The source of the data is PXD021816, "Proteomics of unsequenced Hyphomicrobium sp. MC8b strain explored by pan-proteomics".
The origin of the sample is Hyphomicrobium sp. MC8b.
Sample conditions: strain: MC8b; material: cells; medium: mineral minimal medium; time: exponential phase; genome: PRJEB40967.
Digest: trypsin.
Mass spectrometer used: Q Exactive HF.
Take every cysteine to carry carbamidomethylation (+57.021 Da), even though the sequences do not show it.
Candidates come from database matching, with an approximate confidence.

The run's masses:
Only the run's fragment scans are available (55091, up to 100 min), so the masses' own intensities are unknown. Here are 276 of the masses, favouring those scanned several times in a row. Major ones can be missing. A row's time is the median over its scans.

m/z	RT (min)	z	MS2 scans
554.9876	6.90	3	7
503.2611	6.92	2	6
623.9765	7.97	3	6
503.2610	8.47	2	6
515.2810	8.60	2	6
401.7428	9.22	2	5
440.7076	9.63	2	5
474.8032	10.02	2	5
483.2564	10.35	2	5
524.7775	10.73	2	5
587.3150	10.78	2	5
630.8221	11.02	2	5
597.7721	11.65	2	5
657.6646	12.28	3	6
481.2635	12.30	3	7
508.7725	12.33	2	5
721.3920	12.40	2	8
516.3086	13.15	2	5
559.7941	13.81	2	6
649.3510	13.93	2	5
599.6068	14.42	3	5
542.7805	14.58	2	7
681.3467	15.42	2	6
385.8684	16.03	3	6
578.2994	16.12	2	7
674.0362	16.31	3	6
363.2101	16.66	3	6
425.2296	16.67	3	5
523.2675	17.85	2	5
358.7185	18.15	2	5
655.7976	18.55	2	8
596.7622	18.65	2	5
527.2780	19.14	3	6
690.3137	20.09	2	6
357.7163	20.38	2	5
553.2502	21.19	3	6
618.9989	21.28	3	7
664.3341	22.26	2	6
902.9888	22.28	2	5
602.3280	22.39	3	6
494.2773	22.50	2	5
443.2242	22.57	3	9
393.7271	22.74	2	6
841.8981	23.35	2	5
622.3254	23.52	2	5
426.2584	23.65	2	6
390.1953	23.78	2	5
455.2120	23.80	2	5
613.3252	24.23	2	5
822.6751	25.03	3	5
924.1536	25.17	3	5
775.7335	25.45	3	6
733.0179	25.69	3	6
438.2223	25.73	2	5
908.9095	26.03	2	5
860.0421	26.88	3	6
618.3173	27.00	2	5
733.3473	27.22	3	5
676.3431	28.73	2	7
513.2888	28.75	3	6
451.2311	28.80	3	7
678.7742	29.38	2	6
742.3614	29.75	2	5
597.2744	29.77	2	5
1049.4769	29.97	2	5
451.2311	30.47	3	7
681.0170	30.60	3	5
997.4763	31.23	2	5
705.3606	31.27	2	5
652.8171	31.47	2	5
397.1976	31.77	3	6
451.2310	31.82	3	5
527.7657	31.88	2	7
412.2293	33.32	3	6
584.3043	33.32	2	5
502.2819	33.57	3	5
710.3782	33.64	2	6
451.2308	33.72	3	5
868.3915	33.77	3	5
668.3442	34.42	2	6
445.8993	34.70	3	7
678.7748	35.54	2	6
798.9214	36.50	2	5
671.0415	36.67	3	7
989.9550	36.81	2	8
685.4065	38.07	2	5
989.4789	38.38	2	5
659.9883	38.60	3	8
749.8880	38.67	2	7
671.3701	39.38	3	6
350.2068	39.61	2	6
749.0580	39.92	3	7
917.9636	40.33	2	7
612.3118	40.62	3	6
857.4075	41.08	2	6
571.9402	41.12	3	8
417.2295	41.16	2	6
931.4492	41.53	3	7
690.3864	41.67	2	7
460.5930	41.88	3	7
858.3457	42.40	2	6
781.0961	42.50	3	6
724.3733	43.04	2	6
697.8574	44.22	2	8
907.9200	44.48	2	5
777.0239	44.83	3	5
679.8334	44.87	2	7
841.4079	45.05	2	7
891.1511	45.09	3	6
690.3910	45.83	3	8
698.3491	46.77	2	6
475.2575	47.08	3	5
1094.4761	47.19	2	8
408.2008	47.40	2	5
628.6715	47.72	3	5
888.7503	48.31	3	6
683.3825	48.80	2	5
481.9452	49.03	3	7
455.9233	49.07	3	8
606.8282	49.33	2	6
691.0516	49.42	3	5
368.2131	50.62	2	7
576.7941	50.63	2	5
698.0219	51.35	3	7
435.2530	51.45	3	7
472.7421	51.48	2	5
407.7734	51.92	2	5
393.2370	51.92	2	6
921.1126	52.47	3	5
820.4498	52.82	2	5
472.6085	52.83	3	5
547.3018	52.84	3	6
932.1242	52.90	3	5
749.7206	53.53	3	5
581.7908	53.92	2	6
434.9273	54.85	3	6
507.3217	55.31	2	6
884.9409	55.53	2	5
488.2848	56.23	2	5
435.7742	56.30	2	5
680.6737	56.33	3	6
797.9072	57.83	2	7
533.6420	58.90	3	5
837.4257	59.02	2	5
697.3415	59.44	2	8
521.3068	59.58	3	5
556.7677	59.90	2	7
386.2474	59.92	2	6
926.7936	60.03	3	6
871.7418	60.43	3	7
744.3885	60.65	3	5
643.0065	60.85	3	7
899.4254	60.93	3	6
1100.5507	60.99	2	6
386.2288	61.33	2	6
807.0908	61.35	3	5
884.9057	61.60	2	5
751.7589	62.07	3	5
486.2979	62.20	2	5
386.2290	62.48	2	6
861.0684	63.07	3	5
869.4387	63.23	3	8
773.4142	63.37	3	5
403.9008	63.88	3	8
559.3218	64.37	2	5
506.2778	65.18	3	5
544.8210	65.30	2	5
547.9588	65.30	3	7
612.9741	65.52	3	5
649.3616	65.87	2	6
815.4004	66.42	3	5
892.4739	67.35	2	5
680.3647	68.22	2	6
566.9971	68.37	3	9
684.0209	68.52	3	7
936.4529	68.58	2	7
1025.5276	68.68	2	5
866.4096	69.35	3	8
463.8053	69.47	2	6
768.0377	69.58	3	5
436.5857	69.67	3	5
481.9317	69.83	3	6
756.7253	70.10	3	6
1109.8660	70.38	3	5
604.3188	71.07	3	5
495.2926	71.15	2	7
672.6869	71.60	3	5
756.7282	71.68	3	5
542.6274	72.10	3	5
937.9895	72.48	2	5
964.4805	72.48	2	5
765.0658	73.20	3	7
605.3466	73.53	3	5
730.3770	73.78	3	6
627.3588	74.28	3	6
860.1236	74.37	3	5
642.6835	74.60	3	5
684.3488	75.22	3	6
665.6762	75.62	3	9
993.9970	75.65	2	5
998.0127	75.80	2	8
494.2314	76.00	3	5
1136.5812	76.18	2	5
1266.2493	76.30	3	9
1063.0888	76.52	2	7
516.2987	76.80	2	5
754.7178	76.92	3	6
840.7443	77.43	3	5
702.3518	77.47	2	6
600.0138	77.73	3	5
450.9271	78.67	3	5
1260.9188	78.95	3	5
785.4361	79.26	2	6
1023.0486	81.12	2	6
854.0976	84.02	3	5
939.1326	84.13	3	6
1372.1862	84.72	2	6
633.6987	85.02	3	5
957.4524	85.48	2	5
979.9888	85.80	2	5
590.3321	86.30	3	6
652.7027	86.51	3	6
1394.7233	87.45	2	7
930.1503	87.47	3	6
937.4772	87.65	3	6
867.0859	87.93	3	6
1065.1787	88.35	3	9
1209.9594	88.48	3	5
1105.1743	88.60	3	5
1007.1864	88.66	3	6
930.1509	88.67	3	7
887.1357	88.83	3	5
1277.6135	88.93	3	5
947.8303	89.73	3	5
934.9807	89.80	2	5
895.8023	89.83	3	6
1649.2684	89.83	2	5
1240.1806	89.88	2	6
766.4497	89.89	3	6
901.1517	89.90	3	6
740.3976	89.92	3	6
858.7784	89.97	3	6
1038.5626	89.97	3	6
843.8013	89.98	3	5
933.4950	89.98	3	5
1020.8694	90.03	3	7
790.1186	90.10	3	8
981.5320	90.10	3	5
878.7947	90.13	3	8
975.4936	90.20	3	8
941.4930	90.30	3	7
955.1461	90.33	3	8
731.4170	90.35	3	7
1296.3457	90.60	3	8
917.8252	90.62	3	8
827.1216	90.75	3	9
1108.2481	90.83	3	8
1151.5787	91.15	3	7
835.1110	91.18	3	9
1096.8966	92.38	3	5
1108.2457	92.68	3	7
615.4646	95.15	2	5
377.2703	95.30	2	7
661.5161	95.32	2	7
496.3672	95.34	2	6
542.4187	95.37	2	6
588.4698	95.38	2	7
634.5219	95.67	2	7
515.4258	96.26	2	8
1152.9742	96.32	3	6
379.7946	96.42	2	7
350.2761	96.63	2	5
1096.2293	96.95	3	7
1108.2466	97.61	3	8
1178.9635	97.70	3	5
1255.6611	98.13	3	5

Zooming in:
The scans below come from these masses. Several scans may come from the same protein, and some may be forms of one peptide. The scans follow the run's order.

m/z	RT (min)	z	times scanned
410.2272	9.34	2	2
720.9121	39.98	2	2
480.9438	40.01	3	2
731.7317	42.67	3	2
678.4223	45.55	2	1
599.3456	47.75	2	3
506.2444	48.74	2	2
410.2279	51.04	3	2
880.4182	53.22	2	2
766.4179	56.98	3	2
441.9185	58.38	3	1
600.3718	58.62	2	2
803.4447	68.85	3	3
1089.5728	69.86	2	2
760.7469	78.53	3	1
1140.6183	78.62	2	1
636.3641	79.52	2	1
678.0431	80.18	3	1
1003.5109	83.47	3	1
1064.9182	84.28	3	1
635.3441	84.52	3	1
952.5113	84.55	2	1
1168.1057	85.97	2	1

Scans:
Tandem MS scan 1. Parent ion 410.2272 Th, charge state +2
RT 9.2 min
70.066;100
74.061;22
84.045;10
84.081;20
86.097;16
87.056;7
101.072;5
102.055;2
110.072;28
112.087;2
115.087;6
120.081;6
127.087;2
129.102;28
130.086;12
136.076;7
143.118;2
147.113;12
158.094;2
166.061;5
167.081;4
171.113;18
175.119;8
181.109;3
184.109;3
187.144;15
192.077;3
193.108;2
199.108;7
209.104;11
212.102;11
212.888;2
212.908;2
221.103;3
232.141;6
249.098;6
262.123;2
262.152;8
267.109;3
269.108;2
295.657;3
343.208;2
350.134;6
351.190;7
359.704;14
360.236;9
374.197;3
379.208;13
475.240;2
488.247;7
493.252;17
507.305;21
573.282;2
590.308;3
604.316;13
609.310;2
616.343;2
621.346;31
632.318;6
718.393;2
Fragment assignments:
m/z 70.066: imm. P
m/z 74.061: a1
m/z 84.081: imm. K-NH3
m/z 87.056: imm. N
m/z 112.087: imm. R-NH3
m/z 120.081: imm. F
m/z 129.102: y1-H2O
m/z 130.086: y1-NH3
m/z 147.113: y1
m/z 171.113: a2
m/z 184.109: internal-PN-CO
m/z 199.108: b2
m/z 212.102: internal-PN
m/z 343.208: y3-NH3
m/z 351.190: y6-NH3(2+)
m/z 359.704: y6(2+)
m/z 360.236: y3
m/z 475.240: internal-NFGR
m/z 507.305: y4
m/z 604.316: y5-NH3
m/z 621.346: y5
m/z 718.393: y6
Proposed sequence: TPNFGRK
Confidence in the match: 99%
Source protein: DNA-directed RNA polymerase subunit alpha (rpoA, N0BDG0, Hyphomicrobium denitrificans)

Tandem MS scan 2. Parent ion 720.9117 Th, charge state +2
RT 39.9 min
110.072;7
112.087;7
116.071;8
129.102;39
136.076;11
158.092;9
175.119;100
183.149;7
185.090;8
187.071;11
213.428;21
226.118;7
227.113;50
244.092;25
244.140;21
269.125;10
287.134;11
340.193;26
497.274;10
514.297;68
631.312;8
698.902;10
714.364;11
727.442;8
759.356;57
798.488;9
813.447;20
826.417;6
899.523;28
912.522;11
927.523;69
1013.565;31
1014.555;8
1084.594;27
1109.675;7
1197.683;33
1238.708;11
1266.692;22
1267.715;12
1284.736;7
Fragment assignments:
m/z 112.087: imm. R-NH3
m/z 158.092: y1-NH3
m/z 175.119: y1
m/z 227.113: b2-NH3
m/z 244.140: b2
m/z 287.134: y2-NH3
m/z 340.193: b3-NH3
m/z 497.274: y4-NH3
m/z 514.297: y4
m/z 714.364: y6
m/z 727.442: b7
m/z 798.488: b8
m/z 813.447: y7
m/z 899.523: a9
m/z 912.522: y8
m/z 927.523: b9
m/z 1013.565: y9
m/z 1084.594: y10
m/z 1197.683: y11
m/z 1238.708: a12
m/z 1266.692: b12
Proposed sequence: SRIATVVAEPLER
Confidence in the match: 99%
Source protein: DNA-directed RNA polymerase subunit alpha (rpoA, N0BDG0, Hyphomicrobium denitrificans)

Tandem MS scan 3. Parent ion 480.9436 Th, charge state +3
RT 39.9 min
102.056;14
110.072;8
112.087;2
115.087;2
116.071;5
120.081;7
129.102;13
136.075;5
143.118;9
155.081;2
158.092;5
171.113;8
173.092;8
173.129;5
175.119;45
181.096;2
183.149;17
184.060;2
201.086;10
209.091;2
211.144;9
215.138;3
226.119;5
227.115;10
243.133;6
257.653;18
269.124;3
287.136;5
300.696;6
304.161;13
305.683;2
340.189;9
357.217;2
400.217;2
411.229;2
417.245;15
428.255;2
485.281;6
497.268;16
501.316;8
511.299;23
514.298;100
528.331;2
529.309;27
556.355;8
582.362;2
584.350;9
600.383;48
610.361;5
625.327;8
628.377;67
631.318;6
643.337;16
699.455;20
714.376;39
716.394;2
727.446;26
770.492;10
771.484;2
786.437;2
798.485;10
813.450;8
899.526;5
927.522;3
Same neutral mass as scan 2, in a different charge state and at about the same time. Recurring here: scan 2's b7, b8, b9, y1, y4, y6 and y7.
Fragment assignments:
m/z 102.056: imm. E
m/z 112.087: imm. R-NH3
m/z 143.118: internal-VA-CO
m/z 155.081: internal-AT-H2O
m/z 158.092: y1-NH3
m/z 171.113: internal-VA
m/z 173.092: internal-AT
m/z 175.119: y1
m/z 183.149: internal-PL-CO
m/z 201.086: internal-AE
m/z 211.144: internal-PL
m/z 215.138: internal-LE-CO
m/z 227.115: b2-NH3
m/z 243.133: internal-LE
m/z 257.653: y4(2+)
m/z 287.136: y2-NH3
m/z 304.161: y2
m/z 305.683: b6-H2O(2+)
m/z 340.189: internal-EPL
m/z 400.217: y3-NH3
m/z 417.245: y3
m/z 497.268: y4-NH3
m/z 501.316: a5
m/z 511.299: b5-H2O
m/z 514.298: y4
m/z 529.309: b5
m/z 600.383: a6
m/z 610.361: b6-H2O
m/z 625.327: y5-H2O
m/z 628.377: b6
m/z 643.337: y5
m/z 699.455: a7
m/z 714.376: y6
m/z 727.446: b7
m/z 770.492: a8
m/z 798.485: b8
m/z 813.450: y7
m/z 899.526: a9
m/z 927.522: b9
Proposed sequence: SRIATVVAEPLER
Confidence in the match: 99%
Source protein: DNA-directed RNA polymerase subunit alpha (rpoA, N0BDG0, Hyphomicrobium denitrificans)

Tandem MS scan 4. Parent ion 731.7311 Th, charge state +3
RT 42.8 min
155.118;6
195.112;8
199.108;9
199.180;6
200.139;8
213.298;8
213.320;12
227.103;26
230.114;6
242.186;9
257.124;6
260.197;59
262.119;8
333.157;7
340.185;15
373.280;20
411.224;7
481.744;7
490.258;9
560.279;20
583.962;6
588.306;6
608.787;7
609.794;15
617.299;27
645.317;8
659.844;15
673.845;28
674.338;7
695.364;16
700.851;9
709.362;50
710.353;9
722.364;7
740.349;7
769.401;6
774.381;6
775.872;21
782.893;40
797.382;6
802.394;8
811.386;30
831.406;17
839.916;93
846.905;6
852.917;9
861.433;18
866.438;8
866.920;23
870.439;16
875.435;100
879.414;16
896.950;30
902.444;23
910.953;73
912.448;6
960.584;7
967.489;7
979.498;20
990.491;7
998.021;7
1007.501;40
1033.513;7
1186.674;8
Fragment assignments:
m/z 199.108: internal-PE-CO
m/z 200.139: b2
m/z 227.103: internal-PE
m/z 242.186: y2-H2O
m/z 257.124: internal-NAA
m/z 260.197: y2
m/z 262.119: internal-FN
m/z 333.157: internal-AFN
m/z 340.185: internal-PEL
m/z 373.280: y3
m/z 411.224: internal-PELA
m/z 608.787: b10-NH3(2+)
m/z 617.299: b10(2+)
m/z 673.845: b11(2+)
m/z 700.851: b12-NH3(2+)
m/z 709.362: b12(2+)
m/z 774.381: b13-NH3(2+)
m/z 782.893: b13(2+)
m/z 831.406: b14-NH3(2+)
m/z 839.916: b14(2+)
m/z 866.438: b15-H2O(2+)
m/z 866.920: b15-NH3(2+)
m/z 870.439: b7
m/z 875.435: b15(2+)
m/z 902.444: b16-NH3(2+)
m/z 910.953: b16(2+)
m/z 960.584: y9
m/z 967.489: b17(2+)
m/z 979.498: a8
m/z 1007.501: b8
m/z 1186.674: y11
Proposed sequence: KAQEEQRHPELAFNAALLK
Confidence in the match: 99%
Source protein: DNA-directed RNA polymerase subunit alpha (rpoA, N0BDG0, Hyphomicrobium denitrificans)

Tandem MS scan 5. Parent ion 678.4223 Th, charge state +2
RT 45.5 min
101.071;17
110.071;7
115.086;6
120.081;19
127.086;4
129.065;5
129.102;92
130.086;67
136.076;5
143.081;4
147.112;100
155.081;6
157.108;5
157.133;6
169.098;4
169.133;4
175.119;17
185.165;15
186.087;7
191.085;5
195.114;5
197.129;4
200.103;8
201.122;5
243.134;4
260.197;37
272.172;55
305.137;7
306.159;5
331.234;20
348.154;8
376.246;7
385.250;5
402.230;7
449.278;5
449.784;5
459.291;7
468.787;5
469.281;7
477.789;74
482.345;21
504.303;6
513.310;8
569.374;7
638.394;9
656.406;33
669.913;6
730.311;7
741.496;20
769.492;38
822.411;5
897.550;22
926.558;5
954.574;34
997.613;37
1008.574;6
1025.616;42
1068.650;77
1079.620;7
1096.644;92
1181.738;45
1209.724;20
Fragment assignments:
m/z 101.071: imm. Q
m/z 115.086: internal-AA-CO
m/z 129.065: internal-GA
m/z 129.102: y1-H2O
m/z 130.086: y1-NH3
m/z 143.081: internal-AA
m/z 147.112: y1
m/z 186.087: internal-QG
m/z 200.103: internal-GAA
m/z 201.122: internal-LS
m/z 260.197: y2
m/z 331.234: y3
m/z 376.246: b7-H2O(2+)
m/z 385.250: b7(2+)
m/z 449.278: b8(2+)
m/z 449.784: b8(2+) 13C
m/z 459.291: y5
m/z 468.787: b9-H2O(2+)
m/z 469.281: b9-NH3(2+)
m/z 477.789: b9(2+)
m/z 482.345: b4
m/z 504.303: b10-H2O(2+)
m/z 513.310: b10(2+)
m/z 569.374: b5
m/z 638.394: b6-H2O
m/z 656.406: b6
m/z 669.913: p-NH3(2+)
m/z 741.496: a7
m/z 769.492: b7
m/z 897.550: b8
m/z 954.574: b9
m/z 997.613: a10
m/z 1008.574: b10-NH3
m/z 1025.616: b10
m/z 1068.650: a11
m/z 1079.620: b11-NH3
m/z 1096.644: b11
m/z 1181.738: y12-H2O
m/z 1209.724: b12
Proposed sequence: RVLLSSLQGAAIK
Confidence in the match: 99%
Source protein: DNA-directed RNA polymerase subunit alpha (rpoA, N0BDG0, Hyphomicrobium denitrificans)

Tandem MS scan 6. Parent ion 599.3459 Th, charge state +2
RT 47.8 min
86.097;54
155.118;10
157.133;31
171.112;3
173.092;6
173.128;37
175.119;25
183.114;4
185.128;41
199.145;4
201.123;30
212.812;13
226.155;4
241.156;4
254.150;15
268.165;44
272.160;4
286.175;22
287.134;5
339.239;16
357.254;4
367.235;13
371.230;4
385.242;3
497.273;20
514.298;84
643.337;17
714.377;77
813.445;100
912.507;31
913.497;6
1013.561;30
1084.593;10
Relative to scan 2, the neutral mass is about 243.13 Da lighter. Recurring here: that scan's y1, y4, y6, y7, y8, y9 and y10.
Fragment assignments:
m/z 86.097: imm. L/I
m/z 157.133: a2
m/z 171.112: internal-VA
m/z 173.092: internal-AT
m/z 173.128: internal-TV-CO
m/z 175.119: y1
m/z 183.114: internal-TV-H2O
m/z 185.128: b2
m/z 199.145: internal-VV
m/z 201.123: internal-TV
m/z 254.150: internal-ATV-H2O
m/z 268.165: b3-H2O
m/z 272.160: internal-ATV
m/z 286.175: b3
m/z 287.134: y2-NH3
m/z 367.235: b4-H2O
m/z 371.230: internal-ATVV
m/z 385.242: b4
m/z 497.273: y4-NH3
m/z 514.298: y4
m/z 643.337: y5
m/z 714.377: y6
m/z 813.445: y7
m/z 912.507: y8
m/z 1013.561: y9
m/z 1084.593: y10
Proposed sequence: IATVVAEPLER
Confidence in the match: 99%
Source protein: DNA-directed RNA polymerase subunit alpha (rpoA, N0BDG0, Hyphomicrobium denitrificans)

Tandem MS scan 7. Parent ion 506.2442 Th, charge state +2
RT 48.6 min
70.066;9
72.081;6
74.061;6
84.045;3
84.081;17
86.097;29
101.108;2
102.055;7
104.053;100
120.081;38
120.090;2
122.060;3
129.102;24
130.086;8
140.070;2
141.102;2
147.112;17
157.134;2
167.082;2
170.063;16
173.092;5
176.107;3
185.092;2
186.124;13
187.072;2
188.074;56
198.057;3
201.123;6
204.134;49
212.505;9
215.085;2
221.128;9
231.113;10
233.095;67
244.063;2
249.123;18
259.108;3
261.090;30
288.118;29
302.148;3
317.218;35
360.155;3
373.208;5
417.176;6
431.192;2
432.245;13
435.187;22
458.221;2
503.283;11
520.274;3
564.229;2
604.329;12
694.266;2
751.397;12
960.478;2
Fragment assignments:
m/z 74.061: imm. T
m/z 84.045: imm. E-H2O
m/z 84.081: imm. K-NH3
m/z 86.097: imm. L/I
m/z 101.108: imm. K
m/z 102.055: imm. E
m/z 104.053: imm. M
m/z 120.081: imm. F
m/z 129.102: y1-H2O
m/z 130.086: y1-NH3
m/z 147.112: y1
m/z 173.092: internal-TA
m/z 186.124: y2-H2O
m/z 187.072: internal-AD
m/z 204.134: y2
m/z 221.128: internal-FT-CO
m/z 231.113: internal-FT-H2O
m/z 233.095: a2
m/z 249.123: internal-FT
m/z 261.090: b2
m/z 288.118: internal-TAD
m/z 317.218: y3
m/z 432.245: y4
m/z 435.187: internal-FTAD
m/z 503.283: y5
m/z 604.329: y6
m/z 751.397: y7
Proposed sequence: MEFTADIGK
Confidence in the match: 99%
Source protein: a variant or close relative of DNA-directed RNA polymerase subunit alpha (rpoA, N0BDG0, Hyphomicrobium denitrificans)

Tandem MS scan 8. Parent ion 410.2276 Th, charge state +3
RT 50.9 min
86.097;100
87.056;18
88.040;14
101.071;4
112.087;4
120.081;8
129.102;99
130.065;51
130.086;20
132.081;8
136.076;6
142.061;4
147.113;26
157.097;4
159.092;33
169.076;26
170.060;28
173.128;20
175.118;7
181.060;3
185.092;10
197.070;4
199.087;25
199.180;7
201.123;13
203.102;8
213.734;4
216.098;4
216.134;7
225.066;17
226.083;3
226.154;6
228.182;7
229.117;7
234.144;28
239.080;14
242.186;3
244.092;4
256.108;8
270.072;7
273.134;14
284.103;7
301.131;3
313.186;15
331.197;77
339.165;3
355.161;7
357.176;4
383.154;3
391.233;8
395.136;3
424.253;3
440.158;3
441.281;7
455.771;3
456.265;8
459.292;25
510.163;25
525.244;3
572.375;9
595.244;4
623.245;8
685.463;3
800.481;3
Fragment assignments:
m/z 86.097: imm. L/I
m/z 87.056: a1
m/z 88.040: imm. D
m/z 101.071: imm. Q
m/z 129.102: y1-H2O
m/z 130.086: y1-NH3
m/z 147.113: y1
m/z 157.097: y3-H2O(2+)
m/z 159.092: imm. W
m/z 185.092: internal-PS
m/z 201.123: internal-DL-CO
m/z 216.098: internal-QD-CO
m/z 216.134: y2-H2O
m/z 226.154: internal-KP
m/z 229.117: internal-DL
m/z 234.144: y2
m/z 242.186: internal-IK
m/z 244.092: internal-QD
m/z 273.134: a2
m/z 284.103: b2-NH3
m/z 301.131: b2
m/z 313.186: y3-H2O
m/z 331.197: y3
m/z 357.176: internal-QDL
m/z 441.281: y4-H2O
m/z 455.771: y8-H2O(2+)
m/z 456.265: y8-NH3(2+)
m/z 459.292: y4
m/z 572.375: y5
m/z 685.463: y6
m/z 800.481: y7
Proposed sequence: NWQDLIKPSK
Confidence in the match: 99%
Source protein: DNA-directed RNA polymerase subunit alpha (rpoA, N0BDG0, Hyphomicrobium denitrificans)

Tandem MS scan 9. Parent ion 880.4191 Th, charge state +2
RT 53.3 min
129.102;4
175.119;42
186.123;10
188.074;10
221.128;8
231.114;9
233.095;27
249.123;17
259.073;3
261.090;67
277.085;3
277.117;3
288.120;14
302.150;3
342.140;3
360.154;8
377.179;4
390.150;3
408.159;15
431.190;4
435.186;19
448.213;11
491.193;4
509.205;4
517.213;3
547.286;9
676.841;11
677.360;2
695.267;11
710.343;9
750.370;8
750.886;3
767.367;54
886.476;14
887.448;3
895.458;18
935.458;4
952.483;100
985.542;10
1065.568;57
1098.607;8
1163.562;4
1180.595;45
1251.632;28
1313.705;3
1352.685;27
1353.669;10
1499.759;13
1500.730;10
Compared with scan 7, this peptide measures about 748.35 Da heavier. Shared peaks include scan 7's b2. Moved by the same mass: scan 7's y1 to 895.458 (y8 here), y2 to 952.483 (y9 here), y3 to 1065.568 (y10 here), y4 to 1180.595 (y11 here), y5 to 1251.632 (y12 here).
Fragment assignments:
m/z 175.119: y1
m/z 186.123: internal-GK
m/z 221.128: internal-FT-CO
m/z 231.114: internal-FT-H2O
m/z 233.095: a2
m/z 249.123: internal-FT
m/z 261.090: b2
m/z 277.117: internal-EF
m/z 288.120: internal-TAD
m/z 360.154: y3-NH3
m/z 377.179: y3
m/z 390.150: b3-H2O
m/z 408.159: b3
m/z 431.190: y4-NH3
m/z 435.186: internal-FTAD
m/z 448.213: y4
m/z 491.193: b4-H2O
m/z 509.205: b4
m/z 547.286: y5
m/z 676.841: y13(2+)
m/z 695.267: b6
m/z 710.343: y6
m/z 750.370: y14(2+)
m/z 767.367: y7
m/z 895.458: y8
m/z 935.458: y9-NH3
m/z 952.483: y9
m/z 1065.568: y10
m/z 1163.562: y11-NH3
m/z 1180.595: y11
m/z 1251.632: y12
m/z 1352.685: y13
m/z 1499.759: y14
Proposed sequence: MEFTADIGKGYVASDR
Confidence in the match: 99%
Source protein: a variant or close relative of DNA-directed RNA polymerase subunit alpha (rpoA, N0BDG0, Hyphomicrobium denitrificans)

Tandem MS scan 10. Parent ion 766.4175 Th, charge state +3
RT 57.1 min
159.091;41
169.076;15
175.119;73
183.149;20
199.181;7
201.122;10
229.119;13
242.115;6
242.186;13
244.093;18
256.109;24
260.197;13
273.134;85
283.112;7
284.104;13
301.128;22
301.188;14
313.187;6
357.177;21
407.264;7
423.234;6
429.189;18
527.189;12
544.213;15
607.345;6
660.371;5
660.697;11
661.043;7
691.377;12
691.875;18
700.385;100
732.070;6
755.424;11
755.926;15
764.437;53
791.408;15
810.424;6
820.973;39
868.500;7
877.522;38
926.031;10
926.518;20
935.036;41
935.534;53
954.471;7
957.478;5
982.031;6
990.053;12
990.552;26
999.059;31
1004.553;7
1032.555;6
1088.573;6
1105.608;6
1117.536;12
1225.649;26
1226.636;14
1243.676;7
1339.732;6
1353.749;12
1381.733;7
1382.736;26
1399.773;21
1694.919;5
Fragment assignments:
m/z 159.091: imm. W
m/z 175.119: y1
m/z 201.122: internal-DL-CO
m/z 229.119: internal-DL
m/z 242.186: internal-IK
m/z 244.093: internal-QD
m/z 273.134: a2
m/z 284.104: b2-NH3
m/z 301.128: b2
m/z 313.187: internal-KPS
m/z 357.177: internal-QDL
m/z 423.234: y7(2+)
m/z 429.189: b3
m/z 527.189: b4-NH3
m/z 544.213: b4
m/z 691.377: y12-H2O(2+)
m/z 691.875: y12-NH3(2+)
m/z 700.385: y12(2+)
m/z 755.424: y13-H2O(2+)
m/z 755.926: y13-NH3(2+)
m/z 764.437: y13(2+)
m/z 820.973: y14(2+)
m/z 868.500: y15-H2O(2+)
m/z 877.522: y15(2+)
m/z 926.031: y16-H2O(2+)
m/z 926.518: b16(2+)
m/z 935.036: y16(2+)
m/z 935.534: y16(2+) 13C
m/z 957.478: y8-NH3
m/z 990.053: y17-H2O(2+)
m/z 990.552: y17-NH3(2+)
m/z 999.059: y17(2+)
m/z 1004.553: b17(2+)
m/z 1381.733: y12-H2O
m/z 1382.736: y12-NH3
m/z 1399.773: y12
Proposed sequence: NWQDLIKPSKLEIQTGRDR
Confidence in the match: 99%
Source protein: DNA-directed RNA polymerase subunit alpha (rpoA, N0BDG0, Hyphomicrobium denitrificans)

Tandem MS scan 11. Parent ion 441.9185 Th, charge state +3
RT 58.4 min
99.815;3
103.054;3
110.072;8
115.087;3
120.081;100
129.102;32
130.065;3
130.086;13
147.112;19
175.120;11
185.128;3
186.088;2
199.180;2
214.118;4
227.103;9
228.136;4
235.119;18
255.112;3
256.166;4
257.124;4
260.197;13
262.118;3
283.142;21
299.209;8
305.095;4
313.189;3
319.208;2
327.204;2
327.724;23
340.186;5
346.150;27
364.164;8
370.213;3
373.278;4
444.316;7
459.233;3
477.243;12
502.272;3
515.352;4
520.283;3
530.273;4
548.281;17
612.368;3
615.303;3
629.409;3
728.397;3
Fragment assignments:
m/z 110.072: imm. H
m/z 120.081: imm. F
m/z 129.102: y1-H2O
m/z 130.086: y1-NH3
m/z 147.112: y1
m/z 185.128: internal-LA
m/z 186.088: internal-NA
m/z 227.103: internal-PE
m/z 235.119: b2
m/z 256.166: internal-AAL
m/z 257.124: internal-NAA
m/z 260.197: y2
m/z 262.118: internal-FN
m/z 340.186: internal-PEL
m/z 346.150: b3-H2O
m/z 364.164: b3
m/z 373.278: y3
m/z 444.316: y4
m/z 459.233: b4-H2O
m/z 477.243: b4
m/z 515.352: y5
m/z 520.283: a5
m/z 530.273: b5-H2O
m/z 548.281: b5
m/z 612.368: y6-NH3
Proposed sequence: HPELAFNAALLK
Confidence in the match: 99%
Source protein: DNA-directed RNA polymerase subunit alpha (rpoA, N0BDG0, Hyphomicrobium denitrificans)

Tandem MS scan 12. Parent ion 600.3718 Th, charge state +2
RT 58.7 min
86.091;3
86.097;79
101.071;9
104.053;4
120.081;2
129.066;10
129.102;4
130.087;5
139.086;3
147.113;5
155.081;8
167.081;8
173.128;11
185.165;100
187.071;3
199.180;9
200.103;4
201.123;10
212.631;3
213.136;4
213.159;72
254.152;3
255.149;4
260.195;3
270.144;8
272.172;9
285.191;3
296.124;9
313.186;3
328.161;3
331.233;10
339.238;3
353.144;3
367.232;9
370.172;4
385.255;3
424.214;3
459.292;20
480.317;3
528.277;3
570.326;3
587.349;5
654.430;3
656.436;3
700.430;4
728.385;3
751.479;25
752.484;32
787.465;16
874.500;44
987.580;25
Relative to scan 5, the neutral mass is about 156.10 Da lighter. Shared peaks include that scan's y1, y2, y3 and y5.
Fragment assignments:
m/z 86.097: imm. L/I
m/z 101.071: imm. Q
m/z 129.066: internal-GA
m/z 129.102: y1-H2O
m/z 130.087: y1-NH3
m/z 147.113: y1
m/z 173.128: internal-LS-CO
m/z 185.165: a2
m/z 200.103: internal-GAA
m/z 201.123: internal-LS
m/z 213.159: b2
m/z 260.195: y2
m/z 313.186: internal-GAAI
m/z 328.161: internal-QGAA
m/z 331.233: y3
m/z 459.292: y5
m/z 570.326: y6-NH3
m/z 587.349: y6
m/z 700.430: y7
m/z 787.465: y8
m/z 874.500: y9
m/z 987.580: y10
Proposed sequence: VLLSSLQGAAIK
Confidence in the match: 99%
Source protein: DNA-directed RNA polymerase subunit alpha (rpoA, N0BDG0, Hyphomicrobium denitrificans)

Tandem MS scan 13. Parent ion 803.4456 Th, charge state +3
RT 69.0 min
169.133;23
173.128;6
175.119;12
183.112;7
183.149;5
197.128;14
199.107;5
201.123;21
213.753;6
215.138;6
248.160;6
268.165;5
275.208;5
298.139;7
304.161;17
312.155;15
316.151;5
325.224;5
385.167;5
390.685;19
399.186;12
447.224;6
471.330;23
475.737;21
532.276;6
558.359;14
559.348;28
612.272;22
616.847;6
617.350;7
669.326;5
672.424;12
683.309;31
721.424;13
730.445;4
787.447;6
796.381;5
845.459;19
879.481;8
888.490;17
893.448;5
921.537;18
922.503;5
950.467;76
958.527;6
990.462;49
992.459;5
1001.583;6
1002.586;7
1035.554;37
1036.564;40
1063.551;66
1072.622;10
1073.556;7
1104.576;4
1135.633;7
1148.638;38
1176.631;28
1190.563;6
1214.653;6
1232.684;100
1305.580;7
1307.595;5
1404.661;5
Fragment assignments:
m/z 169.133: internal-PV-CO
m/z 173.128: internal-SL-CO
m/z 183.112: internal-SL-H2O
m/z 197.128: internal-PV
m/z 201.123: internal-SL
m/z 268.165: internal-PIG
m/z 275.208: y2
m/z 298.139: internal-DSL-H2O
m/z 312.155: internal-PVD
m/z 316.151: internal-DSL
m/z 325.224: internal-PVK
m/z 390.685: b7(2+)
m/z 399.186: internal-PVDS
m/z 447.224: b8(2+)
m/z 471.330: y4
m/z 475.737: b9(2+)
m/z 532.276: b10(2+)
m/z 558.359: y5
m/z 612.272: b5
m/z 616.847: y11(2+)
m/z 617.350: y11(2+) 13C
m/z 683.309: b6
m/z 721.424: y6
m/z 893.448: b8
m/z 921.537: y8
m/z 950.467: b9
m/z 1035.554: a10
m/z 1036.564: y9
m/z 1063.551: b10
m/z 1135.633: y10
m/z 1148.638: a11
m/z 1176.631: b11
m/z 1232.684: y11
Proposed sequence: NRPEDAPIGLIPVDSLYSPVKK
Confidence in the match: 99%
Source protein: DNA-directed RNA polymerase subunit alpha (rpoA, N0BDG0, Hyphomicrobium denitrificans)

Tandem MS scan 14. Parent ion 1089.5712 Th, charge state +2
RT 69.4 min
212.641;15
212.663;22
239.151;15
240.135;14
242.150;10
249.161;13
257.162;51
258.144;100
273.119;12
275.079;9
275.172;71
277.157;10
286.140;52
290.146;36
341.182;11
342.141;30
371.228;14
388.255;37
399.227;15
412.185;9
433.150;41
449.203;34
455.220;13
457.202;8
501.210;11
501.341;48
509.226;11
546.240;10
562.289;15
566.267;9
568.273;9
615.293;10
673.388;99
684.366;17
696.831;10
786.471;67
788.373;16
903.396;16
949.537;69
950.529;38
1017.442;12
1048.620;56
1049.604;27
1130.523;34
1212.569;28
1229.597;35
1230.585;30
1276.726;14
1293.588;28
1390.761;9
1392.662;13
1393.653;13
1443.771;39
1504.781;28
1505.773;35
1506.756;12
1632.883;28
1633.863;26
Fragment assignments:
m/z 242.150: internal-IQ
m/z 249.161: internal-YI-CO
m/z 257.162: y2-H2O
m/z 258.144: y2-NH3
m/z 273.119: b3
m/z 275.079: internal-NC
m/z 275.172: y2
m/z 277.157: internal-YI
m/z 286.140: internal-IGD
m/z 371.228: y3-NH3
m/z 388.255: y3
m/z 399.227: internal-IGDL
m/z 433.150: b4
m/z 449.203: internal-YIGD
m/z 457.202: internal-NDNI
m/z 501.341: y4
m/z 509.226: b9(2+)
m/z 546.240: b5
m/z 615.293: b11(2+)
m/z 673.388: y6
m/z 696.831: b12(2+)
m/z 786.471: y7
m/z 788.373: b7
m/z 903.396: b8
m/z 949.537: y8
m/z 1017.442: b9
m/z 1048.620: y9
m/z 1130.523: b10
m/z 1212.569: b11-NH3
m/z 1229.597: b11
m/z 1390.761: y12
m/z 1392.662: b12
m/z 1393.653: b12 13C
m/z 1504.781: y13
m/z 1505.773: y13 13C
m/z 1632.883: y14
Proposed sequence: SANCLKNDNIVYIGDLIQK
Confidence in the match: 90%
Source protein: DNA-directed RNA polymerase subunit alpha (rpoA, N0BDG0, Hyphomicrobium denitrificans)

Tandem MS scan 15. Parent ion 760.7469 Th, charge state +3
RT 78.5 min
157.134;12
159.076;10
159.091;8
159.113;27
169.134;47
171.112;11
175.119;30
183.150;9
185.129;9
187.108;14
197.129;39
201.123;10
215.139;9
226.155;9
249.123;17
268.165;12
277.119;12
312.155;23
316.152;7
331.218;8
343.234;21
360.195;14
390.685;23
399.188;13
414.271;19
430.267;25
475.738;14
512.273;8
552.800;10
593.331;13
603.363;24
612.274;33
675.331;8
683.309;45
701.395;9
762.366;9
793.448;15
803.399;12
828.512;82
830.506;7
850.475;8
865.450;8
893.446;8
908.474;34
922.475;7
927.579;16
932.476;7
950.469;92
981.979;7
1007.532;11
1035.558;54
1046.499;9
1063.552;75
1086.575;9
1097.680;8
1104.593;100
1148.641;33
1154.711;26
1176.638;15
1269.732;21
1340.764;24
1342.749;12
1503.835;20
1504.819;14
Against scan 13, this peptide measures about 128.10 Da lighter. Shared peaks include scan 13's b5, b6, b7(2+), b8, b9, b9(2+), b10 and b11. Shifted by that mass: that scan's y4 to 343.234 (y3 here), y5 to 430.267 (y4 here), y6 to 593.331 (y5 here), y8 to 793.448 (y7 here), y9 to 908.474 (y8 here).
Fragment assignments:
m/z 169.134: internal-PV-CO
m/z 171.112: internal-IG
m/z 197.129: internal-PV
m/z 201.123: internal-SL
m/z 268.165: internal-PIG
m/z 312.155: internal-PVD
m/z 316.152: internal-DSL
m/z 343.234: y3
m/z 390.685: b7(2+)
m/z 399.188: internal-PVDS
m/z 430.267: y4
m/z 475.738: b9(2+)
m/z 512.273: internal-PVDSL
m/z 552.800: y10(2+)
m/z 593.331: y5
m/z 612.274: b5
m/z 675.331: internal-PVDSLY
m/z 683.309: b6
m/z 793.448: y7
m/z 865.450: a8
m/z 893.446: b8
m/z 908.474: y8
m/z 922.475: a9
m/z 950.469: b9
m/z 1007.532: y9
m/z 1035.558: a10
m/z 1063.552: b10
m/z 1086.575: y10-H2O
m/z 1104.593: y10
m/z 1148.641: a11
m/z 1176.638: b11
Proposed sequence: NRPEDAPIGLIPVDSLYSPVK
Confidence in the match: 99%
Source protein: DNA-directed RNA polymerase subunit alpha (rpoA, N0BDG0, Hyphomicrobium denitrificans)

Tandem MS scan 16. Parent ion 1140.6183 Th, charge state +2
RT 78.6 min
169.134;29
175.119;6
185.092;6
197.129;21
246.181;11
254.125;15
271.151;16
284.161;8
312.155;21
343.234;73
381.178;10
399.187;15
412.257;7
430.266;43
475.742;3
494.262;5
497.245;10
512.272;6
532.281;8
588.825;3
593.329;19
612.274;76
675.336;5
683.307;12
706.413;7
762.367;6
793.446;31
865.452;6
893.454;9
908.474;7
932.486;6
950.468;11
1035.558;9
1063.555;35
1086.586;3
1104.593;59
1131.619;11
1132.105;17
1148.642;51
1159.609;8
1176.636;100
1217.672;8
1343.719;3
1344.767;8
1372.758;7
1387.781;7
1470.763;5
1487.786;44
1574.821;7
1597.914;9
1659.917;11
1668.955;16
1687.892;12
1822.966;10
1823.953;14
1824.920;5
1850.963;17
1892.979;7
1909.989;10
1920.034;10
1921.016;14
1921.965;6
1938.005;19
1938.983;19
The same neutral mass as scan 15, in a different charge state and at about the same time. The peaks in common include that scan's b10, b11, y3, y4, y5, y7, y8 and y10.
Fragment assignments:
m/z 169.134: internal-PV-CO
m/z 185.092: internal-SP
m/z 197.129: internal-PV
m/z 246.181: y2
m/z 254.125: b2-NH3
m/z 271.151: b2
m/z 284.161: internal-SPV
m/z 312.155: internal-PVD
m/z 343.234: y3
m/z 399.187: internal-PVDS
m/z 412.257: y4-H2O
m/z 430.266: y4
m/z 497.245: b4
m/z 512.272: internal-PVDSL
m/z 532.281: b10(2+)
m/z 588.825: b11(2+)
m/z 593.329: y5
m/z 612.274: b5
m/z 675.336: internal-PVDSLY
m/z 683.307: b6
m/z 706.413: y6
m/z 793.446: y7
m/z 865.452: a8
m/z 893.454: b8
m/z 908.474: y8
m/z 950.468: b9
m/z 1035.558: a10
m/z 1063.555: b10
m/z 1086.586: y10-H2O
m/z 1104.593: y10
m/z 1131.619: p-H2O(2+)
m/z 1132.105: p-NH3(2+)
m/z 1148.642: a11
m/z 1159.609: b11-NH3
m/z 1176.636: b11
m/z 1217.672: y11
m/z 1344.767: a13
m/z 1372.758: b13
m/z 1387.781: y13
m/z 1470.763: b14-NH3
m/z 1487.786: b14
m/z 1574.821: b15
m/z 1597.914: y15
m/z 1659.917: a16
m/z 1668.955: y16
m/z 1687.892: b16
m/z 1822.966: a17
m/z 1850.963: b17
m/z 1909.989: a18
m/z 1938.005: b18
Proposed sequence: NRPEDAPIGLIPVDSLYSPVK
Confidence in the match: 99%
Source protein: DNA-directed RNA polymerase subunit alpha (rpoA, N0BDG0, Hyphomicrobium denitrificans)

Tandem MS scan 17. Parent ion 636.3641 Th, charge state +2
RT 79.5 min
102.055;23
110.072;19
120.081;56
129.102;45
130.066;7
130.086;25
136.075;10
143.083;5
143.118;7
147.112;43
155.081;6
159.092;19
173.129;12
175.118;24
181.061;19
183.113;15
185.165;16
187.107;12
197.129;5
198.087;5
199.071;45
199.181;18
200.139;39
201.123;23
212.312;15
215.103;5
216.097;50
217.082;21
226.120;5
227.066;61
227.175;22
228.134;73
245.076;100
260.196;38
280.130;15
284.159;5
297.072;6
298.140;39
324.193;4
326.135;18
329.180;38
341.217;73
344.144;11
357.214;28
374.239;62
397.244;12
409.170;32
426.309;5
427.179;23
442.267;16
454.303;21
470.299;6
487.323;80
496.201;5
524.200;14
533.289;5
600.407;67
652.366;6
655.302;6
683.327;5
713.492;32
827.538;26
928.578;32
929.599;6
Fragment assignments:
m/z 102.055: a1
m/z 129.102: y1-H2O
m/z 130.086: y1-NH3
m/z 147.112: y1
m/z 173.129: internal-VT-CO
m/z 183.113: internal-VT-H2O
m/z 187.107: internal-DV-CO
m/z 198.087: internal-TN-H2O
m/z 199.181: internal-II-CO
m/z 200.139: internal-NI-CO
m/z 201.123: internal-VT
m/z 215.103: internal-DV
m/z 216.097: internal-TN
m/z 217.082: a2
m/z 227.066: b2-H2O
m/z 227.175: internal-II
m/z 228.134: internal-NI
m/z 245.076: b2
m/z 260.196: y2
m/z 326.135: b3-H2O
m/z 329.180: internal-TNI
m/z 341.217: internal-NII
m/z 344.144: b3
m/z 357.214: y3-NH3
m/z 374.239: y3
m/z 427.179: b4-H2O
m/z 442.267: internal-TNII
m/z 454.303: internal-NIIL
m/z 470.299: y4-NH3
m/z 487.323: y4
m/z 600.407: y5
m/z 713.492: y6
m/z 827.538: y7
m/z 928.578: y8
Proposed sequence: EDVTNIILNIK
Confidence in the match: 99%
Source protein: DNA-directed RNA polymerase subunit alpha (rpoA, N0BDG0, Hyphomicrobium denitrificans)

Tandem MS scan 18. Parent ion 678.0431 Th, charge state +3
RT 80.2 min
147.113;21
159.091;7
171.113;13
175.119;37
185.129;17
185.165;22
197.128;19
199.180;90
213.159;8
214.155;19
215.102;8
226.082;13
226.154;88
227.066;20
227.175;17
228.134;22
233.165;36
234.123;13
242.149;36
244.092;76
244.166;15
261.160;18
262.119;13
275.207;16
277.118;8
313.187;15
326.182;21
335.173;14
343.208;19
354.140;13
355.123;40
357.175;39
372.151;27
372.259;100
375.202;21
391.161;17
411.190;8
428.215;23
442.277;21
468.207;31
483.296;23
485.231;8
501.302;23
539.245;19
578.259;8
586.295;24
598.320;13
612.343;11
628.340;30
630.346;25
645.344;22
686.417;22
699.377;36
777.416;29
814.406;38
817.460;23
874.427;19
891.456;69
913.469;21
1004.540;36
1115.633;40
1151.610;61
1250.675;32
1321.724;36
Fragment assignments:
m/z 147.113: y1
m/z 199.180: a2
m/z 227.175: b2
m/z 242.149: y4-H2O(2+)
m/z 275.207: y2
m/z 313.187: internal-QLA
m/z 357.175: internal-LQD
m/z 372.151: internal-QDQ
m/z 372.259: y3
m/z 375.202: internal-FIN
m/z 391.161: internal-NFE
m/z 428.215: internal-DQLA
m/z 483.296: y4-H2O
m/z 485.231: internal-LQDQ
m/z 501.302: y4
m/z 598.320: b5
m/z 630.346: y5
m/z 777.416: y6
m/z 874.427: y7-NH3
m/z 891.456: y7
m/z 1004.540: y8
m/z 1151.610: y9
m/z 1250.675: y10
m/z 1321.724: y11
Proposed sequence: ILQDQLAVFINFEEPKK
Confidence in the match: 99%
Source protein: DNA-directed RNA polymerase subunit alpha (rpoA, N0BDG0, Hyphomicrobium denitrificans)

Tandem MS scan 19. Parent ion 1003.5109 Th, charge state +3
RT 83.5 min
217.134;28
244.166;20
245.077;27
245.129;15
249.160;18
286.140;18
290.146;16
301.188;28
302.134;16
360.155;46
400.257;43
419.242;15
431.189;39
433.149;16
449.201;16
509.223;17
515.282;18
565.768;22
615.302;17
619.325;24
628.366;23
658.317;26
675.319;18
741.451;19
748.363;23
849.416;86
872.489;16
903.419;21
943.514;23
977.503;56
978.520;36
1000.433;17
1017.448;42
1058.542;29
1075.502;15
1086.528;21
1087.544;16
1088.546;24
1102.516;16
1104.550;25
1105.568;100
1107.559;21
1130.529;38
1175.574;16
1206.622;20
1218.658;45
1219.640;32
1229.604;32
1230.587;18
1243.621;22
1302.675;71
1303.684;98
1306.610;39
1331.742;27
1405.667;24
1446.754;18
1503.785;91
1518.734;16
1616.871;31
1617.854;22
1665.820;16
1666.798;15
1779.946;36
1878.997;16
Against scan 14, the neutral mass is about 830.38 Da heavier. The peaks in common include that scan's b4, b9, b9(2+), b10, b11 and b11(2+). Moved by the same mass: scan 14's y2 to 1105.568 (y9 here), y3 to 1218.658 (y10 here), y4 to 1331.742 (y11 here), y6 to 1503.785 (y13 here), y7 to 1616.871 (y14 here).
Fragment assignments:
m/z 245.129: a3
m/z 286.140: internal-IGD
m/z 302.134: internal-TEA
m/z 419.242: y3
m/z 433.149: b4
m/z 449.201: internal-YIGD
m/z 509.223: b9(2+)
m/z 565.768: b10(2+)
m/z 615.302: b11(2+)
m/z 619.325: y5
m/z 748.363: y6
m/z 849.416: y7
m/z 977.503: y8
m/z 1000.433: b9-NH3
m/z 1017.448: b9
m/z 1087.544: y9-H2O
m/z 1088.546: y9-NH3
m/z 1105.568: y9
m/z 1130.529: b10
m/z 1218.658: y10
m/z 1229.604: b11
m/z 1331.742: y11
m/z 1446.754: y12
m/z 1503.785: y13
m/z 1616.871: y14
m/z 1779.946: y15
m/z 1878.997: y16
Proposed sequence: SANCLKNDNIVYIGDLIQKTEAEMLR
Confidence in the match: 99%
Source protein: DNA-directed RNA polymerase subunit alpha (rpoA, N0BDG0, Hyphomicrobium denitrificans)

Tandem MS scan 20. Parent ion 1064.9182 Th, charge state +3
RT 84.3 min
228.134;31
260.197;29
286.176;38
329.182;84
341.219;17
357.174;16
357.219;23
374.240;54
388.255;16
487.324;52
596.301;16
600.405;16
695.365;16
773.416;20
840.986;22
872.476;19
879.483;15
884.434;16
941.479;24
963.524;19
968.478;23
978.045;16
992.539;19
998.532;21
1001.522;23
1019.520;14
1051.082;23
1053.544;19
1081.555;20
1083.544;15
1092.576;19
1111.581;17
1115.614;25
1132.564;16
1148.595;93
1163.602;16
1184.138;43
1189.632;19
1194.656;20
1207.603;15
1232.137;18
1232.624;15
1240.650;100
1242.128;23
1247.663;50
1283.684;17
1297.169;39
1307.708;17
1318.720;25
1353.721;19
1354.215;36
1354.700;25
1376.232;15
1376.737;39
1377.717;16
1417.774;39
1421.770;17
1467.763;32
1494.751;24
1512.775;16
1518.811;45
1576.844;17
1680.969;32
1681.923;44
Compared with scan 17, this peptide measures about 1921.02 Da heavier. Shared peaks include scan 17's y2, y3, y4 and y5.
Fragment assignments:
m/z 260.197: y2
m/z 329.182: b3
m/z 341.219: internal-VQI
m/z 357.174: internal-QID
m/z 357.219: y3-NH3
m/z 374.240: y3
m/z 487.324: y4
m/z 596.301: b6-H2O
m/z 600.405: y5
m/z 695.365: b7-H2O
m/z 840.986: y15(2+)
m/z 963.524: b9
m/z 1051.082: y19(2+)
m/z 1083.544: b20(2+)
m/z 1092.576: b10
m/z 1115.614: y20(2+)
m/z 1184.138: y21(2+)
m/z 1297.169: b24(2+)
m/z 1318.720: y24(2+)
m/z 1353.721: b25(2+)
m/z 1354.215: b25(2+) 13C
m/z 1376.232: y25(2+)
m/z 1376.737: y25(2+) 13C
m/z 1494.751: b14-H2O
m/z 1512.775: b14
m/z 1680.969: y15
Proposed sequence: TVQIDGVLHEFSSVPGVREDVTNIILNIK
Confidence in the match: 90%
Source protein: DNA-directed RNA polymerase subunit alpha (rpoA, N0BDG0, Hyphomicrobium denitrificans)

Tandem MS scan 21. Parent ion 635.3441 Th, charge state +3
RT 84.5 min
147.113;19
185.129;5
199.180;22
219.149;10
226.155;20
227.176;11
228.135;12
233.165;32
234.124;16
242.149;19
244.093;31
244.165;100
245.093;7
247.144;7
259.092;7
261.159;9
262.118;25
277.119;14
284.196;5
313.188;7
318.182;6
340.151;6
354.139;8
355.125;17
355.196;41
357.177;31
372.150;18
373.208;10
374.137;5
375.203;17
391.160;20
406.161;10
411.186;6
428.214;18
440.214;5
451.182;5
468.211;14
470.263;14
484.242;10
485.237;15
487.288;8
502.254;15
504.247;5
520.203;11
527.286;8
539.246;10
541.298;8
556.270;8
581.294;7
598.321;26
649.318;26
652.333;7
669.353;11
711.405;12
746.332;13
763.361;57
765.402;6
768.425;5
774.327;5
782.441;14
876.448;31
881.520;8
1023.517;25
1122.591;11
Against scan 18, the neutral mass is about 128.10 Da lighter. Recurring here: that scan's b2, b5 and y1. Shifted by that mass: that scan's y3 to 244.165 (y2 here), y4 to 373.208 (y3 here), y5 to 502.254 (y4 here), y6 to 649.318 (y5 here), y7 to 763.361 (y6 here).
Fragment assignments:
m/z 147.113: y1
m/z 185.129: internal-LA
m/z 199.180: a2
m/z 219.149: internal-VF-CO
m/z 226.155: y2-H2O
m/z 227.176: b2
m/z 228.135: internal-IN
m/z 233.165: internal-FI-CO
m/z 234.124: internal-NF-CO
m/z 242.149: internal-LQ
m/z 244.093: internal-QD
m/z 244.165: y2
m/z 247.144: internal-VF
m/z 259.092: internal-EE
m/z 261.159: internal-FI
m/z 262.118: internal-NF
m/z 277.119: internal-FE
m/z 284.196: internal-LAV
m/z 313.188: internal-QLA
m/z 318.182: internal-AVF
m/z 355.196: y3-H2O
m/z 357.177: internal-LQD
m/z 372.150: internal-QDQ
m/z 373.208: y3
m/z 375.203: internal-FIN
m/z 391.160: internal-NFE
m/z 406.161: internal-FEE
m/z 428.214: internal-DQLA
m/z 470.263: b4
m/z 484.242: y4-H2O
m/z 485.237: internal-LQDQ
m/z 502.254: y4
m/z 504.247: internal-INFE
m/z 520.203: internal-NFEE
m/z 581.294: b5-NH3
m/z 598.321: b5
m/z 649.318: y5
m/z 711.405: b6
m/z 746.332: y6-NH3
m/z 763.361: y6
m/z 782.441: b7
m/z 876.448: y7
m/z 881.520: b8
m/z 1023.517: y8
m/z 1122.591: y9
Proposed sequence: ILQDQLAVFINFEEPK
Confidence in the match: 99%
Source protein: DNA-directed RNA polymerase subunit alpha (rpoA, N0BDG0, Hyphomicrobium denitrificans)

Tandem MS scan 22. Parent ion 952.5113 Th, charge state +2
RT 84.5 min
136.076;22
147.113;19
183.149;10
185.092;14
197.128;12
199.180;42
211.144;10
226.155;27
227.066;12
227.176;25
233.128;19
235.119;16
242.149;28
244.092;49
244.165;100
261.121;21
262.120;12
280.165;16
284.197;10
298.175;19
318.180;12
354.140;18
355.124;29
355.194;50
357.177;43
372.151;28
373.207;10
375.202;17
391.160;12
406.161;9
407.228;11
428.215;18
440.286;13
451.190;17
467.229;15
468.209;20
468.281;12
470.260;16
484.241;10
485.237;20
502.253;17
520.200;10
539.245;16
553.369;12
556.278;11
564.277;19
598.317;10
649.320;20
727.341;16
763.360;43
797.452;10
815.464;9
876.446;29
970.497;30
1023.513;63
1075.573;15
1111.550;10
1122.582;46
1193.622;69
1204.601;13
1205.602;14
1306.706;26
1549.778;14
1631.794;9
The same neutral mass as scan 21, at another charge and at about the same time. Recurring here: that scan's y2, y3, y4, y5, y6, y7, y8 and y9.
Fragment assignments:
m/z 147.113: y1
m/z 199.180: a2
m/z 226.155: y2-H2O
m/z 227.176: b2
m/z 242.149: internal-LQ
m/z 244.092: internal-QD
m/z 244.165: y2
m/z 262.120: internal-NF
m/z 284.197: internal-LAV
m/z 318.180: internal-AVF
m/z 355.194: y3-H2O
m/z 357.177: internal-LQD
m/z 372.151: internal-QDQ
m/z 373.207: y3
m/z 375.202: internal-FIN
m/z 391.160: internal-NFE
m/z 406.161: internal-FEE
m/z 428.215: internal-DQLA
m/z 470.260: b4
m/z 484.241: y4-H2O
m/z 485.237: internal-LQDQ
m/z 502.253: y4
m/z 520.200: internal-NFEE
m/z 598.317: b5
m/z 649.320: y5
m/z 763.360: y6
m/z 876.446: y7
m/z 1023.513: y8
m/z 1122.582: y9
m/z 1193.622: y10
m/z 1306.706: y11
m/z 1549.778: y13
Proposed sequence: ILQDQLAVFINFEEPK
Confidence in the match: 99%
Source protein: DNA-directed RNA polymerase subunit alpha (rpoA, N0BDG0, Hyphomicrobium denitrificans)

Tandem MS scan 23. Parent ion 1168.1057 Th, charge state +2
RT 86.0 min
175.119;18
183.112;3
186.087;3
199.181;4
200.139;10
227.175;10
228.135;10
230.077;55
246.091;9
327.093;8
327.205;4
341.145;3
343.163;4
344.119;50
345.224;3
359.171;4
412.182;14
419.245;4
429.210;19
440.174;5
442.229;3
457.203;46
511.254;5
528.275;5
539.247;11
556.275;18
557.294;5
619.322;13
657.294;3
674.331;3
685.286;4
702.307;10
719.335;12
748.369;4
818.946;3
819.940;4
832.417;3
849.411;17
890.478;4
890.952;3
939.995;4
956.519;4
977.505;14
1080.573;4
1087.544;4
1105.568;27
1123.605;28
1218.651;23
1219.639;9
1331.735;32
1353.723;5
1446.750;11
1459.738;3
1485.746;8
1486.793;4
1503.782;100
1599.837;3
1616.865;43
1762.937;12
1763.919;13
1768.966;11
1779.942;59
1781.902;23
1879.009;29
Compared with scan 19, the neutral mass is about 673.31 Da lighter. The peaks in common include that scan's y9, y10, y11, y12, y13, y14, y15 and y16. Shifted by that mass: that scan's b10 to 457.203 (b4 here).
Fragment assignments:
m/z 175.119: y1
m/z 199.181: internal-LI-CO
m/z 200.139: internal-NI-CO
m/z 227.175: internal-LI
m/z 228.135: internal-NI
m/z 230.077: b2
m/z 327.093: b3-NH3
m/z 327.205: internal-NIV
m/z 343.163: internal-DNI
m/z 344.119: b3
m/z 419.245: y3
m/z 429.210: a4
m/z 440.174: b4-NH3
m/z 442.229: internal-DNIV
m/z 457.203: b4
m/z 528.275: a5
m/z 539.247: b5-NH3
m/z 556.275: b5
m/z 619.322: y5
m/z 702.307: b6-NH3
m/z 719.335: b6
m/z 748.369: y6
m/z 832.417: b7
m/z 849.411: y7
m/z 890.478: y15(2+)
m/z 939.995: y16(2+)
m/z 977.505: y8
m/z 1087.544: y9-H2O
m/z 1105.568: y9
m/z 1218.651: y10
m/z 1331.735: y11
m/z 1446.750: y12
m/z 1486.793: b13
m/z 1503.782: y13
m/z 1599.837: y14-NH3
m/z 1616.865: y14
m/z 1779.942: y15
m/z 1879.009: y16
Proposed sequence: NDNIVYIGDLIQKTEAEMLR
Confidence in the match: 99%
Source protein: DNA-directed RNA polymerase subunit alpha (rpoA, N0BDG0, Hyphomicrobium denitrificans)

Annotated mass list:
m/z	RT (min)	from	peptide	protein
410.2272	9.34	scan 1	TPNFGRK	rpoA
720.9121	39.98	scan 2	SRIATVVAEPLER	rpoA
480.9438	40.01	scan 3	SRIATVVAEPLER	rpoA
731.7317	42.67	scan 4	KAQEEQRHPELAFNAALLK	rpoA
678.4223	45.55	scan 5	RVLLSSLQGAAIK	rpoA
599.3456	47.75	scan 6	IATVVAEPLER	rpoA
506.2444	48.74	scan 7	MEFTADIGK	a variant or close relative of rpoA
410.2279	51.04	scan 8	NWQDLIKPSK	rpoA
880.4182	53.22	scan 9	MEFTADIGKGYVASDR	a variant or close relative of rpoA
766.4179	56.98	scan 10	NWQDLIKPSKLEIQTGRDR	rpoA
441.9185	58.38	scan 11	HPELAFNAALLK	rpoA
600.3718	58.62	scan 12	VLLSSLQGAAIK	rpoA
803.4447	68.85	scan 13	NRPEDAPIGLIPVDSLYSPVKK	rpoA
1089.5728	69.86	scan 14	SANCLKNDNIVYIGDLIQK	rpoA
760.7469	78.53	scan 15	NRPEDAPIGLIPVDSLYSPVK	rpoA
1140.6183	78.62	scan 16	NRPEDAPIGLIPVDSLYSPVK	rpoA
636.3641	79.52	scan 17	EDVTNIILNIK	rpoA
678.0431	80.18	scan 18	ILQDQLAVFINFEEPKK	rpoA
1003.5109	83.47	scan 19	SANCLKNDNIVYIGDLIQKTEAEMLR	rpoA
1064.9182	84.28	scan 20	TVQIDGVLHEFSSVPGVREDVTNIILNIK	rpoA
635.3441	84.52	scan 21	ILQDQLAVFINFEEPK	rpoA
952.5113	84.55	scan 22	ILQDQLAVFINFEEPK	rpoA
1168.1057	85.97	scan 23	NDNIVYIGDLIQKTEAEMLR	rpoA

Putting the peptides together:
- Scans 1, 2, 3, 4, 5, 6, 7, 8, 9, 10, 11, 12, 13, 14, 15, 16, 17, 18, 19, 20, 21, 22 and 23: 20 peptides of DNA-directed RNA polymerase subunit alpha (rpoA, N0BDG0, Hyphomicrobium denitrificans) or of its close relatives.